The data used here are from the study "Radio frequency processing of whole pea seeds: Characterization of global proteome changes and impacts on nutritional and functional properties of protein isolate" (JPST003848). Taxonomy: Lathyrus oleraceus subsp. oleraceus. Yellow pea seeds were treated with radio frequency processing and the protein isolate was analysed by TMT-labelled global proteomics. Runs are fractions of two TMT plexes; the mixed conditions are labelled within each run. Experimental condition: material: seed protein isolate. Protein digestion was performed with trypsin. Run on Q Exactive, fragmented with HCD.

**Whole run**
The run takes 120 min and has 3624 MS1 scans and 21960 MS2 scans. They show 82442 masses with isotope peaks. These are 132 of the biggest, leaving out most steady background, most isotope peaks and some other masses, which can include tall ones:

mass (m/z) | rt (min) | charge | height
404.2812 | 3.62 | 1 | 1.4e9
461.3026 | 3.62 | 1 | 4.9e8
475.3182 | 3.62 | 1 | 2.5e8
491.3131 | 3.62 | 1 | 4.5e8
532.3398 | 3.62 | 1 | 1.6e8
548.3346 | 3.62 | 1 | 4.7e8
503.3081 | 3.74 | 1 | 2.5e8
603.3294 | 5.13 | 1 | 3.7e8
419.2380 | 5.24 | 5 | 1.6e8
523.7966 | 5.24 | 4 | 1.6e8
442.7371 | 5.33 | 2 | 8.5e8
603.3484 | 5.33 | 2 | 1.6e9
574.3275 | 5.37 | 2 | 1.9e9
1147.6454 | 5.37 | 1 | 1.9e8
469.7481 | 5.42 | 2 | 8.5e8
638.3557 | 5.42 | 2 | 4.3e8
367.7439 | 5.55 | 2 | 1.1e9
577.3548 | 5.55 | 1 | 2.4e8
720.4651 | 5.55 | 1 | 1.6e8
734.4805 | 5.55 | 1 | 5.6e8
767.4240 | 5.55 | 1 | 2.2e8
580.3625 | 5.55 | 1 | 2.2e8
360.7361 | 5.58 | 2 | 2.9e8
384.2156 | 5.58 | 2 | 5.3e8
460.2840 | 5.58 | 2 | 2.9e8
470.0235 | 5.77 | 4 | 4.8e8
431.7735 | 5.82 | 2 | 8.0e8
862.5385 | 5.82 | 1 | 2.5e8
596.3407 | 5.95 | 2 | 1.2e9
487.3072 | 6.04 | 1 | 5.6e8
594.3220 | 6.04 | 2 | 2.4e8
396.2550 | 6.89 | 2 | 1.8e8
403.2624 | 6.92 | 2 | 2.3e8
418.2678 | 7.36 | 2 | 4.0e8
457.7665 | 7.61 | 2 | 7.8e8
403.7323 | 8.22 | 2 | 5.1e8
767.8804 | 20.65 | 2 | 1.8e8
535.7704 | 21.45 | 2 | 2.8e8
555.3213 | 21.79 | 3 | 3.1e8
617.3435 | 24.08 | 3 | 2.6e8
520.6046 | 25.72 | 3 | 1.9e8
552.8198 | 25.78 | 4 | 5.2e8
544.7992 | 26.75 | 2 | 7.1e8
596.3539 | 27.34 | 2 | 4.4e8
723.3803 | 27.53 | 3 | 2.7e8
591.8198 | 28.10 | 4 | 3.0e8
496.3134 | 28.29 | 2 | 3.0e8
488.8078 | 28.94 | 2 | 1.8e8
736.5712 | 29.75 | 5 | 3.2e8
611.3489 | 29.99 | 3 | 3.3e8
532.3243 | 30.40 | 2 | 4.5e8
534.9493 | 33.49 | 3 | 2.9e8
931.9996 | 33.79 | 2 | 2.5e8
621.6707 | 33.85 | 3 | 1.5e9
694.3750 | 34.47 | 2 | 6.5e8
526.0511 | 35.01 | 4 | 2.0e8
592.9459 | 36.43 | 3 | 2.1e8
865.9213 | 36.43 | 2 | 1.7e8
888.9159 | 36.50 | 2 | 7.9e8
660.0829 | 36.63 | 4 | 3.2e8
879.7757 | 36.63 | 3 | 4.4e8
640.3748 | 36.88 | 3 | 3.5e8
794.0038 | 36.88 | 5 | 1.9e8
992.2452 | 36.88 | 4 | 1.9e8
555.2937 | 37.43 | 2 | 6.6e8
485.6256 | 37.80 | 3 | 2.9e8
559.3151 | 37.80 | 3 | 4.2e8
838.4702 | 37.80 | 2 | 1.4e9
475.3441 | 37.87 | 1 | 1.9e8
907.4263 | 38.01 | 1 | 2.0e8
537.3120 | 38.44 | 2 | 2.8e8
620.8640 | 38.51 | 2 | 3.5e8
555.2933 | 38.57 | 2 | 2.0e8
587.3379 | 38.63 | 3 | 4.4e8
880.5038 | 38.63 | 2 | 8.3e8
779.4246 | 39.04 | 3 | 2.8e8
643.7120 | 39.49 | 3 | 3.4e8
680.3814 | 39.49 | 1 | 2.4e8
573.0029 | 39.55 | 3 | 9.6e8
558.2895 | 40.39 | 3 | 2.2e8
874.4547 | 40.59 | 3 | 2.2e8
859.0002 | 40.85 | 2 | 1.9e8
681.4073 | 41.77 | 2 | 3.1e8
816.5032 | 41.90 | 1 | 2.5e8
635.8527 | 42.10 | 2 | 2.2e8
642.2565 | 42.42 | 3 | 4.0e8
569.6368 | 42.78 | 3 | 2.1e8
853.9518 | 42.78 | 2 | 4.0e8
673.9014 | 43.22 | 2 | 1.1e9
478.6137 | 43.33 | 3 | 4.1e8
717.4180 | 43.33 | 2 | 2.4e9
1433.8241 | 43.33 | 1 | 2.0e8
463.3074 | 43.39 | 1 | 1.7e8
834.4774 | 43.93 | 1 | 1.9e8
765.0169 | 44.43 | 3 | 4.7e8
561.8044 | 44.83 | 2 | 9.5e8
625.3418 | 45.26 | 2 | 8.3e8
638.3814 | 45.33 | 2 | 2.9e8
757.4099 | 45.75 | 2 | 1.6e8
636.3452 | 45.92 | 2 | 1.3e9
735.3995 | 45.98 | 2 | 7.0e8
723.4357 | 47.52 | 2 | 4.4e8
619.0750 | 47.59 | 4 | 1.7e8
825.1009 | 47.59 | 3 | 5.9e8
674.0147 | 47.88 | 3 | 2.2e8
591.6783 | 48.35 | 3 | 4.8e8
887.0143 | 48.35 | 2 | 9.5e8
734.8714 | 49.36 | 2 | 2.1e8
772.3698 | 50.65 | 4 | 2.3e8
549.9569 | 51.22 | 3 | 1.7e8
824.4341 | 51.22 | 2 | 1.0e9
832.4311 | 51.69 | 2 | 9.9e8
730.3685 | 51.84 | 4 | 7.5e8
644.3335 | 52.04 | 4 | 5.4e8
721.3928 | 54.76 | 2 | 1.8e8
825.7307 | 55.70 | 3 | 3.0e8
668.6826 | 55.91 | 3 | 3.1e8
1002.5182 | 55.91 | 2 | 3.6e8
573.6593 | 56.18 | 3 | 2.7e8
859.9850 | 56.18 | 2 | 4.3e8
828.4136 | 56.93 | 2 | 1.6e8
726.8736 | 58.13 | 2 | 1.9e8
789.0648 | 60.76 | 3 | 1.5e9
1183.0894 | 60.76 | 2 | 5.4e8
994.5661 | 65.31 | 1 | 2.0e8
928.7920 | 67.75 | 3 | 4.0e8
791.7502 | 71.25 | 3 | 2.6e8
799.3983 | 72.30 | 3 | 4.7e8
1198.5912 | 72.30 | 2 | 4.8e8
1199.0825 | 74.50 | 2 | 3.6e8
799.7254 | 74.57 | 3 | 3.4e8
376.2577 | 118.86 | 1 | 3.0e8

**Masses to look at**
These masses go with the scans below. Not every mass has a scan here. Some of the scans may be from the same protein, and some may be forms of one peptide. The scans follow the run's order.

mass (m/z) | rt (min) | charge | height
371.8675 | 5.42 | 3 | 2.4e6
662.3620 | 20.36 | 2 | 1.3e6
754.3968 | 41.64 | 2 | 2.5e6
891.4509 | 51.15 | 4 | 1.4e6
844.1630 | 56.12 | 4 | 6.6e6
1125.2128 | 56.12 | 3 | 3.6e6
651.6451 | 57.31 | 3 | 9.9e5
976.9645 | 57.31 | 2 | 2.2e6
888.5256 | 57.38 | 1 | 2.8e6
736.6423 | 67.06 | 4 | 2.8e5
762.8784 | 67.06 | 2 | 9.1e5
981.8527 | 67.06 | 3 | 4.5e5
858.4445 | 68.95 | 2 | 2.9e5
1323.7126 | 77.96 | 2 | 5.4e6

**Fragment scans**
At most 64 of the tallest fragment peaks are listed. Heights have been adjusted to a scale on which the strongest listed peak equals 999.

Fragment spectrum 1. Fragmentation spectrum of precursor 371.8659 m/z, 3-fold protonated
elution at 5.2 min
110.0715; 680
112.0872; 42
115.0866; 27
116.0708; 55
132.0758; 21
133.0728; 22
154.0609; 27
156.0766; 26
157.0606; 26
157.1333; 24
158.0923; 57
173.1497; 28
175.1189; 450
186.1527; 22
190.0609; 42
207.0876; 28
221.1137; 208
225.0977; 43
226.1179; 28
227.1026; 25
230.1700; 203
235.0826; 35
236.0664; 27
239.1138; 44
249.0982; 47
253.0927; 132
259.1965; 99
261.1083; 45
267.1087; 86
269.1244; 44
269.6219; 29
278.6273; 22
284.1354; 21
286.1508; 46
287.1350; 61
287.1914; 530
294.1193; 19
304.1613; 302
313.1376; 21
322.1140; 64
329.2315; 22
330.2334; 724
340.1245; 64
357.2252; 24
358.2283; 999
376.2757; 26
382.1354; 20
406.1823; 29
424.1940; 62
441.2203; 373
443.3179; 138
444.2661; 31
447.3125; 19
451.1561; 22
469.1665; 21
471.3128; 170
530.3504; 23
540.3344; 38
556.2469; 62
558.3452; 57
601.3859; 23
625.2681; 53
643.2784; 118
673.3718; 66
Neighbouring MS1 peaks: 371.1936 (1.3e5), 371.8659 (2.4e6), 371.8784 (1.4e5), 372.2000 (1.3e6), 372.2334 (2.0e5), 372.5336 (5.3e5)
Peptide call: [TMT6plex]-GALSDHER
Confidence in the match: 0.99
Runners-up: none
From: ATP synthase subunit alpha, mitochondrial (ATPA, P05493)
Marked peaks: 358.2283 -> b2+; 330.2334 -> a2+; 110.0715 -> immonium H; 287.1914 -> b1+; 175.1189 -> y1+; 441.2203 -> y3+; 304.1613 -> y2+; 221.1137 -> y3++; 230.1700 -> whole tag; 471.3128 -> b3+; 443.3179 -> a3+; 253.0927 -> int. DH; 643.2784 -> y5+; 259.1965 -> a1+; 267.1087 -> int. HE; 673.3718 -> b5+; 340.1245 -> int. SDH; 322.1140 -> int. SDH-H2O; 556.2469 -> y4+; 424.1940 -> y3-NH3+; 287.1350 -> y2-NH3+; 158.0923 -> y1-NH3+; 558.3452 -> b4+; 625.2681 -> y5-H2O+; 249.0982 -> int. HE-H2O; 286.1508 -> y2-H2O+; 239.1138 -> int. HE-CO; 225.0977 -> int. DH-CO; 112.0872 -> immonium R-NH3; 540.3344 -> b4-H2O+; 269.6219 -> y4-H2O++; 530.3504 -> a4+; 278.6273 -> y4++; 469.1665 -> int. SDHE; 313.1376 -> y5-H2O++; 382.1354 -> int. DHE

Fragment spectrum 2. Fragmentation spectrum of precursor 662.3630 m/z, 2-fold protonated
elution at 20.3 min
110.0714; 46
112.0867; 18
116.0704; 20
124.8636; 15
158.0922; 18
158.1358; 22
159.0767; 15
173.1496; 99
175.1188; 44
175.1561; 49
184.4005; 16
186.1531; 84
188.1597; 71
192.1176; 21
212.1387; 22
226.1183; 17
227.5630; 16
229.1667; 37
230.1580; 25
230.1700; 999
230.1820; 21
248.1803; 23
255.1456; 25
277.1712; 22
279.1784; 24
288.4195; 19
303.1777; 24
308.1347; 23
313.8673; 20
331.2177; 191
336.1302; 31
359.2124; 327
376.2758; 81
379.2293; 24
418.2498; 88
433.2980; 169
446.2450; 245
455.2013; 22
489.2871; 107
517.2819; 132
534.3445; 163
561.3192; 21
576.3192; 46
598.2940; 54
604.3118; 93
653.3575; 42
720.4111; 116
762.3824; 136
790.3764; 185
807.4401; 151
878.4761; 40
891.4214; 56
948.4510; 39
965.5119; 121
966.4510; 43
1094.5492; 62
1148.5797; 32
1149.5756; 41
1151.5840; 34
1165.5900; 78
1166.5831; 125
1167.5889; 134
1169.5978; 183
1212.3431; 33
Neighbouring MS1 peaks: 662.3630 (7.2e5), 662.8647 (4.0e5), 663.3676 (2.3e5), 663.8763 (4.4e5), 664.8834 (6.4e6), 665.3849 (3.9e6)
Peptide call: [TMT6plex]-ESASGETGK[TMT6plex]
Confidence in the match: 0.99
Runners-up: none
From: Ran-binding protein 1 c (KIW84_065127, A0A9D4WEG6)
Marked peaks: 230.1700 -> whole tag; 359.2124 -> b1+; 446.2450 -> b2+; 331.2177 -> a1+; 790.3764 -> b6+; 433.2980 -> y2+; 534.3445 -> y3+; 807.4401 -> y6+; 762.3824 -> a6+; 517.2819 -> b3+; 965.5119 -> y8+; 720.4111 -> y5+; 489.2871 -> a3+; 604.3118 -> b4+; 418.2498 -> a2+; 376.2758 -> y1+; 891.4214 -> b7+; 576.3192 -> a4+; 653.3575 -> precursor-H2O++; 878.4761 -> y7+; 948.4510 -> b8+; 159.0767 -> int. SA

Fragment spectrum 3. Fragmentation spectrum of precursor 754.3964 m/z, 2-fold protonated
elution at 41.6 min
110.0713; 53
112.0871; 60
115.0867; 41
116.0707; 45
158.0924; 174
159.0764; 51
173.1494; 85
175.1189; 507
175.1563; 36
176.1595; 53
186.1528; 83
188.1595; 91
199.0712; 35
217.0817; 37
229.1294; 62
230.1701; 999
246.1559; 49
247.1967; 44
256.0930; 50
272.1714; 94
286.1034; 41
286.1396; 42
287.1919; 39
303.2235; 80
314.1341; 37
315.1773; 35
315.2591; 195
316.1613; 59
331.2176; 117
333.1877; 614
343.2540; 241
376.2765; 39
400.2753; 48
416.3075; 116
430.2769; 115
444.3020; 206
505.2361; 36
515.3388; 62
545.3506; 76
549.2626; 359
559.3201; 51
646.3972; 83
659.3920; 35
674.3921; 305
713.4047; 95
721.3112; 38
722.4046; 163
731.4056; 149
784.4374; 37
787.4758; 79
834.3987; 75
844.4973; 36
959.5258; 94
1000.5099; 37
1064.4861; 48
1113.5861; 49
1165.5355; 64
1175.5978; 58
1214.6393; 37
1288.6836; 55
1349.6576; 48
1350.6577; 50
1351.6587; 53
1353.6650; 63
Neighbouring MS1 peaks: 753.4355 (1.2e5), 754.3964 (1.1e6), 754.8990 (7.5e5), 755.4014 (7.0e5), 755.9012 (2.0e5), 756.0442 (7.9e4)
Peptide call: [TMT6plex]-LTTEIGDTDSAR
Confidence in the match: 0.99
Runners-up: none
From: Protein SLOW GREEN 1, chloroplastic (KIW84_072198, A0A9D4ZX40)
Marked peaks: 230.1701 -> whole tag; 333.1877 -> y3+; 175.1189 -> y1+; 549.2626 -> y5+; 674.3921 -> b4+; 343.2540 -> b1+; 444.3020 -> b2+; 315.2591 -> a1+; 158.0924 -> y1-NH3+; 416.3075 -> a2+; 959.5258 -> b7+; 646.3972 -> a4+; 787.4758 -> b5+; 545.3506 -> b3+; 834.3987 -> y8+; 1165.5355 -> y11+; 229.1294 -> y2-NH3+; 112.0871 -> immonium R-NH3; 316.1613 -> y3-NH3+; 1175.5978 -> b9+; 159.0764 -> int. SA; 246.1559 -> y2+; 1064.4861 -> y10+; 286.1396 -> int. IGD; 721.3112 -> y7+; 217.0817 -> int. DT; 844.4973 -> b6+; 199.0712 -> int. DT-H2O; 315.1773 -> y3-H2O+

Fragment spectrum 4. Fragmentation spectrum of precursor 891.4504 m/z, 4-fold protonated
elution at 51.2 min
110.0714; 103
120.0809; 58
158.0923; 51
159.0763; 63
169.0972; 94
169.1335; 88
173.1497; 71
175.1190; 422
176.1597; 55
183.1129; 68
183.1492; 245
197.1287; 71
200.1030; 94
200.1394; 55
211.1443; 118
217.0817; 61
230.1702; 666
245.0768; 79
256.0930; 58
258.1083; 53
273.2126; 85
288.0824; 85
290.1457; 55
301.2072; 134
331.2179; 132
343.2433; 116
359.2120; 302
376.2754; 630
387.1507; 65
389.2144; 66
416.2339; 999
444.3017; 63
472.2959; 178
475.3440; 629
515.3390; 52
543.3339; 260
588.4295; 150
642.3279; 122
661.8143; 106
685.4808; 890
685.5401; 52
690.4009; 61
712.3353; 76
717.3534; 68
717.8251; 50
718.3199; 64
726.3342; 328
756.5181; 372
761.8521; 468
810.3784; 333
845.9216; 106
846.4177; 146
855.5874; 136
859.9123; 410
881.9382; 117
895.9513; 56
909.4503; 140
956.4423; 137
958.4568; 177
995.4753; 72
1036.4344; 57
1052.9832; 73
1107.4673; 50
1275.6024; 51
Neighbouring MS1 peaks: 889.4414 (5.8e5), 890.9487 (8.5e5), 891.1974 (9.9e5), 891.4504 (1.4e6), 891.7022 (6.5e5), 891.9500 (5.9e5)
Peptide call: [TMT6plex]-ADPEHREEEEAPVVGDDEDTGAQVAPIVK[TMT6plex] picked at isotope +2
Confidence in the match: 0.98
Runners-up: none
From: Ran-binding protein 1 c (KIW84_065127, A0A9D4WEG6)
Marked peaks: 416.2339 -> b2+; 685.4808 -> y4+; 230.1702 -> whole tag; 376.2754 -> y1+; 475.3440 -> y2+; 761.8521 -> b11++; 859.9123 -> b13++; 756.5181 -> y5+; 810.3784 -> b12++; 726.3342 -> b10++; 183.1492 -> int. PI-CO; 588.4295 -> y3+; 909.4503 -> b14++; 855.5874 -> y6+; 301.2072 -> b1+; 642.3279 -> b4+; 211.1443 -> int. PI; 343.2433 -> y4++; 661.8143 -> b9++; 110.0714 -> immonium H; 200.1030 -> int. AQ; 169.0972 -> int. AP; 169.1335 -> int. PV-CO; 288.0824 -> int. GDD; 273.2126 -> a1+; 245.0768 -> int. DE; 1052.9832 -> b17++; 995.4753 -> b16++; 197.1287 -> int. PV; 387.1507 -> int. VGDD; 159.0763 -> int. TG; 217.0817 -> int. DT; 717.8251 -> b10-NH3++

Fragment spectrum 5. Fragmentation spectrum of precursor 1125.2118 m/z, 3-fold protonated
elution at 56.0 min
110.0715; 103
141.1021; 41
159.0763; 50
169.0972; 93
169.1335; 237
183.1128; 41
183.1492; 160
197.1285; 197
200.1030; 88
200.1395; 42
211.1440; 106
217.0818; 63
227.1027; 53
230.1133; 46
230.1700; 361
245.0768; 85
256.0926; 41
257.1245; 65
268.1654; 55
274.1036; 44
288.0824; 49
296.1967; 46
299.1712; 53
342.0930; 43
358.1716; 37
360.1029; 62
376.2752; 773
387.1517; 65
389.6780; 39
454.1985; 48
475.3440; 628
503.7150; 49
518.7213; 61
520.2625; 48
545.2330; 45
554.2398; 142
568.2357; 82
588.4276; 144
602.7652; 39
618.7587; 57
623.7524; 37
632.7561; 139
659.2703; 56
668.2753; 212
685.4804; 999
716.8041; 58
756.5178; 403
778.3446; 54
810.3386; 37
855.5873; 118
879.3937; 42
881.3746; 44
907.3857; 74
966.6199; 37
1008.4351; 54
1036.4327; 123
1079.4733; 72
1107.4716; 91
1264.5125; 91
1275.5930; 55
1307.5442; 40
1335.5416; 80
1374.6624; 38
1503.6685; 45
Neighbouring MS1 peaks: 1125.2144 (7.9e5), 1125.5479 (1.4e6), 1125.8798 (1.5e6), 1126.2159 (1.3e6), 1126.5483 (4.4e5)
Peptide call: [Acetyl]-ADPEHREEEEAPVVGDDEDTGAQVAPIVK[TMT6plex]
Confidence in the match: 0.90
Runners-up: none
From: Ran-binding protein 1 c (KIW84_065127, A0A9D4WEG6)
Marked peaks: 685.4804 -> y4+; 376.2752 -> y1+; 475.3440 -> y2+; 756.5178 -> y5+; 230.1700 -> whole tag; 169.1335 -> int. PV-CO; 668.2753 -> b11++; 197.1285 -> int. PV; 183.1492 -> int. PI-CO; 588.4276 -> y3+; 632.7561 -> b10++; 855.5873 -> y6+; 211.1440 -> int. PI; 110.0715 -> immonium H; 169.0972 -> int. AP; 1264.5125 -> b10+; 200.1030 -> int. AQ; 245.0768 -> int. DE; 568.2357 -> b9++; 1335.5416 -> b11+; 387.1517 -> int. VGDD; 257.1245 -> int. GAQ; 217.0818 -> int. DT; 360.1029 -> int. DDE; 716.8041 -> b12++; 659.2703 -> b11-H2O++; 268.1654 -> int. APV; 778.3446 -> int. PEHREE; 299.1712 -> int. AQV; 227.1027 -> int. PE; 159.0763 -> int. TG; 288.0824 -> int. GDD; 503.7150 -> b8++; 520.2625 -> int. PEHR; 296.1967 -> int. PVV; 230.1133 -> int. TGA; 274.1036 -> int. DTG; 342.0930 -> int. DDE-H2O; 256.0926 -> int. DTG-H2O; 141.1021 -> int. AP-CO; 1307.5442 -> a11+; 966.6199 -> y7-NH3+; 623.7524 -> b10-H2O++; 358.1716 -> int. TGAQ

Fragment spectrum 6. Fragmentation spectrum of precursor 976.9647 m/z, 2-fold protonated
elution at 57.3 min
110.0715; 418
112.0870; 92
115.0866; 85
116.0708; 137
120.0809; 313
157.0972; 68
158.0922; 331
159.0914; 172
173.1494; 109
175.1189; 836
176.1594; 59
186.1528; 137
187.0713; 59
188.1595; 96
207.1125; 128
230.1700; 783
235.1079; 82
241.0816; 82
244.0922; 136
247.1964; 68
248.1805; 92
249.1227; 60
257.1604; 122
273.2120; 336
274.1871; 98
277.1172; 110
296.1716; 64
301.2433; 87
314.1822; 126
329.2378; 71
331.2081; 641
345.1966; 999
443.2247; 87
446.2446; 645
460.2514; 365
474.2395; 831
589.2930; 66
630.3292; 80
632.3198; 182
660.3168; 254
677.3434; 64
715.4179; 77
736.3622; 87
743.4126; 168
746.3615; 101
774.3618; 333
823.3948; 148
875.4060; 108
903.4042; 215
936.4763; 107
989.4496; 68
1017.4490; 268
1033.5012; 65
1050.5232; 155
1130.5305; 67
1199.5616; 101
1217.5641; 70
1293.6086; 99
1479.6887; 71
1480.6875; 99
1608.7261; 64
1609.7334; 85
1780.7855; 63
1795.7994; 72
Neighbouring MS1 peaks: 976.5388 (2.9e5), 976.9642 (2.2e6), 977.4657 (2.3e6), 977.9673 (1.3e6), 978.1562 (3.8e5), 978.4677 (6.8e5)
Peptide call: [TMT6plex]-DEWNENLSFEEGVR
Confidence in the match: 0.99
Runners-up: none
From: Proteasome subunit beta (KIW84_010986, A0A9D4YML7)
Marked peaks: 345.1966 -> b1+; 175.1189 -> y1+; 474.2395 -> b2+; 230.1700 -> whole tag; 446.2446 -> a2+; 331.2081 -> y3+; 460.2514 -> y4+; 774.3618 -> b4+; 158.0922 -> y1-NH3+; 120.0809 -> immonium F; 1017.4490 -> b6+; 660.3168 -> b3+; 903.4042 -> b5+; 632.3198 -> a3+; 159.0914 -> immonium W; 1050.5232 -> y9+; 823.3948 -> y7+; 244.0922 -> int. NE; 207.1125 -> int. SF-CO; 314.1822 -> y3-NH3+; 257.1604 -> y2-NH3+; 277.1172 -> int. FE; 875.4060 -> a5+; 936.4763 -> y8+; 1199.5616 -> b8-H2O+; 746.3615 -> a4+; 1480.6875 -> y12+ 13C; 1293.6086 -> y11+; 274.1871 -> y2+; 112.0870 -> immonium R-NH3; 736.3622 -> y6+; 443.2247 -> y4-NH3+; 1609.7334 -> y13+ 13C; 235.1079 -> int. SF; 1479.6887 -> y12+; 1217.5641 -> b8+; 989.4496 -> a6+; 157.0972 -> int. GV; 1130.5305 -> b7+; 589.2930 -> y5+; 1033.5012 -> y9-NH3+; 1608.7261 -> y13+; 249.1227 -> int. FE-CO; 187.0713 -> int. EG

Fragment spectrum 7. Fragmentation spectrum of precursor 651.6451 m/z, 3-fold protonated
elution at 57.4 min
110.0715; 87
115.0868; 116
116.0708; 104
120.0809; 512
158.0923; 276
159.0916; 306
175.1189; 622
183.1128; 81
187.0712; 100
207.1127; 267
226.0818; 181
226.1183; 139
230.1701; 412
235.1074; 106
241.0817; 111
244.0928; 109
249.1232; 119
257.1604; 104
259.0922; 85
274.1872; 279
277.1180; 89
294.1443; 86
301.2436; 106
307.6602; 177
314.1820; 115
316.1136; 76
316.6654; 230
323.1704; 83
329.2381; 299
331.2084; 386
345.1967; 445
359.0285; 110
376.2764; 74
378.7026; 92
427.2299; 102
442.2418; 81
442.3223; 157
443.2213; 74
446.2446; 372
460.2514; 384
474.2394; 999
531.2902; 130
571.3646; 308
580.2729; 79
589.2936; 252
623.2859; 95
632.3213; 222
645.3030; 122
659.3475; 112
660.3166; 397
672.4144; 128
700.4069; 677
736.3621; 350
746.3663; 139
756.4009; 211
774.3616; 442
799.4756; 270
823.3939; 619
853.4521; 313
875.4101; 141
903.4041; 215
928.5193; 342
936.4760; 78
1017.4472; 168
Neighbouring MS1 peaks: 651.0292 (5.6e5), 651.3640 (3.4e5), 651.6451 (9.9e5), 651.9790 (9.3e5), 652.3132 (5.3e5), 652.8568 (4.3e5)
Same neutral mass as scan 6, at another charge and at about the same time. The peaks in common include scan 6's y1+, y2+, y3+, y4+, y5+, y6+, y7+ and y8+.
Peptide call: [TMT6plex]-DEWNENLSFEEGVR
Confidence in the match: 0.99
Runners-up: none
From: Proteasome subunit beta (KIW84_010986, A0A9D4YML7)
Marked peaks: 474.2394 -> b2+; 175.1189 -> y1+; 823.3939 -> y7+; 120.0809 -> immonium F; 345.1967 -> b1+; 774.3616 -> b4+; 230.1701 -> whole tag; 660.3166 -> b3+; 331.2084 -> y3+; 460.2514 -> y4+; 446.2446 -> a2+; 736.3621 -> y6+; 159.0916 -> immonium W; 274.1872 -> y2+; 158.0923 -> y1-NH3+; 207.1127 -> int. SF-CO; 589.2936 -> y5+; 632.3213 -> a3+; 903.4041 -> b5+; 226.0818 -> int. NE-H2O; 1017.4472 -> b6+; 875.4101 -> a5+; 746.3663 -> a4+; 249.1232 -> int. FE-CO; 314.1820 -> y3-NH3+; 241.0817 -> int. EE-H2O; 244.0928 -> int. NE; 235.1074 -> int. SF; 257.1604 -> y2-NH3+; 187.0712 -> int. EG; 277.1180 -> int. FE; 259.0922 -> int. EE; 442.2418 -> y4-H2O+; 936.4760 -> y8+; 316.1136 -> int. EEG; 443.2213 -> y4-NH3+

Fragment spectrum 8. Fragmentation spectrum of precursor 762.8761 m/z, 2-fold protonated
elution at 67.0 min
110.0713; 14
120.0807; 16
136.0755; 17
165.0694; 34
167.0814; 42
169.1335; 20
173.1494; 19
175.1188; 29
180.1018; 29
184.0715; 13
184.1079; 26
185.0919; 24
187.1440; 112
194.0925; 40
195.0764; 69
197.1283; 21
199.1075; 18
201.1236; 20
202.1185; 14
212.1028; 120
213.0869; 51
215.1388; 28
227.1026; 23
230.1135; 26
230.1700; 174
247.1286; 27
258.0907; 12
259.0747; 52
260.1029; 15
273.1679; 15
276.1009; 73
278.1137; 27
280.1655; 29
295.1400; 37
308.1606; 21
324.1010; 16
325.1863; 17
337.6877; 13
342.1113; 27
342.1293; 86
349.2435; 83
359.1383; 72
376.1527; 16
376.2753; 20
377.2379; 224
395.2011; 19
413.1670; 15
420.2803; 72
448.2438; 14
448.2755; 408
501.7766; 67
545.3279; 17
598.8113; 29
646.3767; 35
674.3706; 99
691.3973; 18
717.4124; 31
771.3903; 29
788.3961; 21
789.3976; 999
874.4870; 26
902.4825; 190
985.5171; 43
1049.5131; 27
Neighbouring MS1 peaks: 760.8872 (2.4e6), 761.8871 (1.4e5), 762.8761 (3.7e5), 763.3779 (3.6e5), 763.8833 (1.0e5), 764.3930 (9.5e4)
Peptide call: [TMT6plex]-FAPEDIM[Oxidation]QTID
Confidence in the match: 0.99
Runners-up: none
From: 60S ribosomal protein L26A (KIW84_020132, A0A9D5B266)
Marked peaks: 789.3976 -> b5+; 448.2755 -> b2+; 377.2379 -> b1+; 902.4825 -> b6+; 230.1700 -> whole tag; 212.1028 -> int. QT-H2O; 187.1440 -> int. TI-CO; 674.3706 -> b4+; 342.1293 -> int. PED; 349.2435 -> a1+; 276.1009 -> int. M[Oxidation]Q; 420.2803 -> a2+; 985.5171 -> b7-CH4SO+; 646.3767 -> a4+; 771.3903 -> b5-H2O+; 215.1388 -> int. TI; 247.1286 -> y2+; 1049.5131 -> b7+; 874.4870 -> a6+; 230.1135 -> int. QT; 227.1026 -> int. PE; 197.1283 -> int. TI-H2O; 199.1075 -> int. PE-CO; 545.3279 -> b3+; 376.1527 -> int. DIM[Oxidation]; 120.0807 -> immonium F; 413.1670 -> int. APED; 202.1185 -> int. QT-CO

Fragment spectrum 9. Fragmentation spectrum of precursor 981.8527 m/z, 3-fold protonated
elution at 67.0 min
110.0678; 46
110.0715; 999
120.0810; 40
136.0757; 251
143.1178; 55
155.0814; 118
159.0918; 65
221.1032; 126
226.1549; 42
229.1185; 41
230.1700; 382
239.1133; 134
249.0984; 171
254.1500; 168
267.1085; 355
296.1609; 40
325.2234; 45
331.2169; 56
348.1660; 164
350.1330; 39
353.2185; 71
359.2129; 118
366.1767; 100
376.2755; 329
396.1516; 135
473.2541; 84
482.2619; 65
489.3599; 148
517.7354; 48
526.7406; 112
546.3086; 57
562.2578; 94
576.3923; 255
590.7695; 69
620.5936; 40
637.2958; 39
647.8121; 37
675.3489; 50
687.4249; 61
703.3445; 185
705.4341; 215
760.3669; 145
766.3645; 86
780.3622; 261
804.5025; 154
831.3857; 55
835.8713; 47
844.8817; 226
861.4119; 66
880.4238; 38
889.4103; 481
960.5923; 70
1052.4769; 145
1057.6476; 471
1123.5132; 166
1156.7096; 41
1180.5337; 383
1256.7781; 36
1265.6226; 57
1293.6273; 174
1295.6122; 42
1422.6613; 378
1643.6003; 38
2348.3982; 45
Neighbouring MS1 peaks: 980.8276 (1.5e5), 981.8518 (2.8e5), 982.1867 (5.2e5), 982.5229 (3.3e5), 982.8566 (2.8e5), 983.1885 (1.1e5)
Peptide call: [TMT6plex]-ENTEGEYAGLEHEVVPGVVESLK[TMT6plex]
Confidence in the match: 0.99
Runners-up: none
From: Isocitrate dehydrogenase (NAD(+)) idh1 (KIW84_043148, A0A9D5ANQ3)
Marked peaks: 110.0715 -> immonium H; 889.4103 -> b6+; 1057.6476 -> y8+; 1180.5337 -> b9+; 230.1700 -> whole tag; 1422.6613 -> b11+; 267.1085 -> int. EH; 376.2755 -> y1+; 780.3622 -> b12++; 576.3923 -> y3+; 136.0757 -> immonium Y; 844.8817 -> b13++; 705.4341 -> y4+; 703.3445 -> b4+; 1293.6273 -> b10+; 249.0984 -> int. EH-H2O; 254.1500 -> int. VPG; 1123.5132 -> b8+; 348.1660 -> int. HEV-H2O; 804.5025 -> y5+; 489.3599 -> y2+; 1052.4769 -> b7+; 760.3669 -> b5+; 396.1516 -> int. EHE; 239.1133 -> int. EH-CO; 155.0814 -> int. PG; 359.2129 -> b1+; 366.1767 -> int. HEV; 473.2541 -> b2+; 353.2185 -> y4++; 960.5923 -> y7+; 861.4119 -> a6+; 482.2619 -> int. PGVVE; 687.4249 -> y4-H2O+; 1265.6226 -> a10+; 546.3086 -> a3+; 331.2169 -> a1+; 675.3489 -> a4+; 835.8713 -> b13-H2O++; 229.1185 -> int. EV; 1156.7096 -> y9+; 350.1330 -> int. GEY

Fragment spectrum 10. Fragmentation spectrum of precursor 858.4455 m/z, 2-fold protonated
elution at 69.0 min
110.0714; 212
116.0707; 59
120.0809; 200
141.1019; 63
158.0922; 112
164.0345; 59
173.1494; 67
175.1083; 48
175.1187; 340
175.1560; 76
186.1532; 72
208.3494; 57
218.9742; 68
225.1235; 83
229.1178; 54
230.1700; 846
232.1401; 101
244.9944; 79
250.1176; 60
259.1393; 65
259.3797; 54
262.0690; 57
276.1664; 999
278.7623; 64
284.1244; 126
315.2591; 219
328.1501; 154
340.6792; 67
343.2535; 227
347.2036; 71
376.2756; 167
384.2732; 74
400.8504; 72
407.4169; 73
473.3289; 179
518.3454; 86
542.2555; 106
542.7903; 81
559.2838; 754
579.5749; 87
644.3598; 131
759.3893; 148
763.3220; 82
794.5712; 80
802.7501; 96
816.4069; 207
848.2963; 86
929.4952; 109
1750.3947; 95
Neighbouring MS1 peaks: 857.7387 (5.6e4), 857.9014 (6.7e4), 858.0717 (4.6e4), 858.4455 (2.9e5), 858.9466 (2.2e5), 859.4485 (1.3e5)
Peptide call: [TMT6plex]-LWDDGIIDPADTR
Confidence in the match: 0.99
Runners-up: none
From: methylcrotonoyl-CoA carboxylase (KIW84_073215, A0A9D4VN19)
Marked peaks: 276.1664 -> y2+; 230.1700 -> whole tag; 559.2838 -> y5+; 175.1187 -> y1+; 343.2535 -> b1+; 315.2591 -> a1+; 816.4069 -> b5+; 759.3893 -> b4+; 644.3598 -> b3+; 284.1244 -> int. DPA; 158.0922 -> y1-NH3+; 929.4952 -> b6+; 542.2555 -> y5-NH3+; 259.1393 -> y2-NH3+; 229.1178 -> int. ID

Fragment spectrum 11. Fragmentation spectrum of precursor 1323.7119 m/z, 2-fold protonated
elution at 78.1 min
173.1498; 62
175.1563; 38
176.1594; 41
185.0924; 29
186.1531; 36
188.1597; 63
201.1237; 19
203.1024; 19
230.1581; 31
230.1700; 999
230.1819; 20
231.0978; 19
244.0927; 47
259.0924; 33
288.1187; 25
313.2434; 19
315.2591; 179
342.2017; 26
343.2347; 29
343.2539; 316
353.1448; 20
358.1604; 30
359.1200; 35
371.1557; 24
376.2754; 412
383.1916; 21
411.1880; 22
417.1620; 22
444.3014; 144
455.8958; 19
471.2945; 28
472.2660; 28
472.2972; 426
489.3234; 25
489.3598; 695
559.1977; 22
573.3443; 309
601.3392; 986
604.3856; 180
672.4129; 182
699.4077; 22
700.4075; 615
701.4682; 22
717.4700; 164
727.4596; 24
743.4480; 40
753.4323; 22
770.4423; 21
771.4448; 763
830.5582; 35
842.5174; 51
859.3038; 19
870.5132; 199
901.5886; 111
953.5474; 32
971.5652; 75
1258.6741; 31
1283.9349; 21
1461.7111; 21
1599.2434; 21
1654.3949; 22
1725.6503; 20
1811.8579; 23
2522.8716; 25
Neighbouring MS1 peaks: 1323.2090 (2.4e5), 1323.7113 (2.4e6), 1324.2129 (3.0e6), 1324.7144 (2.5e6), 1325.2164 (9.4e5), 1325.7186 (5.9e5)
Peptide call: [TMT6plex]-LEEVAVTTGEENEDAILDLK[TMT6plex]
Confidence in the match: 0.99
Runners-up: none
From: Ran-binding protein 1 c (KIW84_065127, A0A9D4WEG6)
Marked peaks: 230.1700 -> whole tag; 601.3392 -> b3+; 771.4448 -> b5+; 489.3598 -> y2+; 700.4075 -> b4+; 472.2972 -> b2+; 376.2754 -> y1+; 343.2539 -> b1+; 573.3443 -> a3+; 870.5132 -> b6+; 672.4129 -> a4+; 604.3856 -> y3+; 315.2591 -> a1+; 717.4700 -> y4+; 444.3014 -> a2+; 901.5886 -> y6+; 971.5652 -> b7+; 842.5174 -> a6+; 244.0927 -> int. EN; 743.4480 -> a5+; 359.1200 -> int. NED; 830.5582 -> y5+; 259.0924 -> int. EE; 953.5474 -> b7-H2O+; 1258.6741 -> b10+; 358.1604 -> int. EEV; 185.0924 -> int. TT-H2O; 342.2017 -> int. ILD; 288.1187 -> int. TGE; 417.1620 -> int. TGEE; 753.4323 -> b5-H2O+; 201.1237 -> int. VT; 203.1024 -> int. TT; 231.0978 -> int. EE-CO

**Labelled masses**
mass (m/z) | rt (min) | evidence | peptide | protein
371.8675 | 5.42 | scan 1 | [TMT6plex]-GALSDHER | ATPA
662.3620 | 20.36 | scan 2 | [TMT6plex]-ESASGETGK[TMT6plex] | Ran-binding protein 1 c (A0A9D4WEG6)
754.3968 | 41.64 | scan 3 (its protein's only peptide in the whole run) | [TMT6plex]-LTTEIGDTDSAR | Protein SLOW GREEN 1, chloroplastic (A0A9D4ZX40) (rests on one peptide)
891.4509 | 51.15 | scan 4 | [TMT6plex]-ADPEHREEEEAPVVGDDEDTGAQVAPIVK[TMT6plex] picked at isotope +2 | Ran-binding protein 1 c (A0A9D4WEG6)
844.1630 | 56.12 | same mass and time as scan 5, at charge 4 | [Acetyl]-ADPEHREEEEAPVVGDDEDTGAQVAPIVK[TMT6plex] | Ran-binding protein 1 c (A0A9D4WEG6)
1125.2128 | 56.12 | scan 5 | [Acetyl]-ADPEHREEEEAPVVGDDEDTGAQVAPIVK[TMT6plex] | Ran-binding protein 1 c (A0A9D4WEG6)
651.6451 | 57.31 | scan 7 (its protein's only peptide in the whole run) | [TMT6plex]-DEWNENLSFEEGVR | Proteasome subunit beta (A0A9D4YML7) (rests on one peptide)
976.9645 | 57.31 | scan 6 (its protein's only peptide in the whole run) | [TMT6plex]-DEWNENLSFEEGVR | Proteasome subunit beta (A0A9D4YML7) (rests on one peptide)
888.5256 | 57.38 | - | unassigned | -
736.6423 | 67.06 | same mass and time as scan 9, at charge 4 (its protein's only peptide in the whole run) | [TMT6plex]-ENTEGEYAGLEHEVVPGVVESLK[TMT6plex] | Isocitrate dehydrogenase (NAD(+)) idh1 (A0A9D5ANQ3) (rests on one peptide)
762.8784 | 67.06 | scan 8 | [TMT6plex]-FAPEDIM[Oxidation]QTID | 60S ribosomal protein L26A (A0A9D5B266)
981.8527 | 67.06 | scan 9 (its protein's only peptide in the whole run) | [TMT6plex]-ENTEGEYAGLEHEVVPGVVESLK[TMT6plex] | Isocitrate dehydrogenase (NAD(+)) idh1 (A0A9D5ANQ3) (rests on one peptide)
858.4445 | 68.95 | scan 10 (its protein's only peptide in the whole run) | [TMT6plex]-LWDDGIIDPADTR | methylcrotonoyl-CoA carboxylase (A0A9D4VN19) (rests on one peptide)
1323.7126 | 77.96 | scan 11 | [TMT6plex]-LEEVAVTTGEENEDAILDLK[TMT6plex] | Ran-binding protein 1 c (A0A9D4WEG6)

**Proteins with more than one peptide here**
- Scans 2, 4, 5 and 11: 3 peptides of Ran-binding protein 1 c (KIW84_065127, A0A9D4WEG6). These scans cover residues 2-50 and 200-208 of its 221 residues.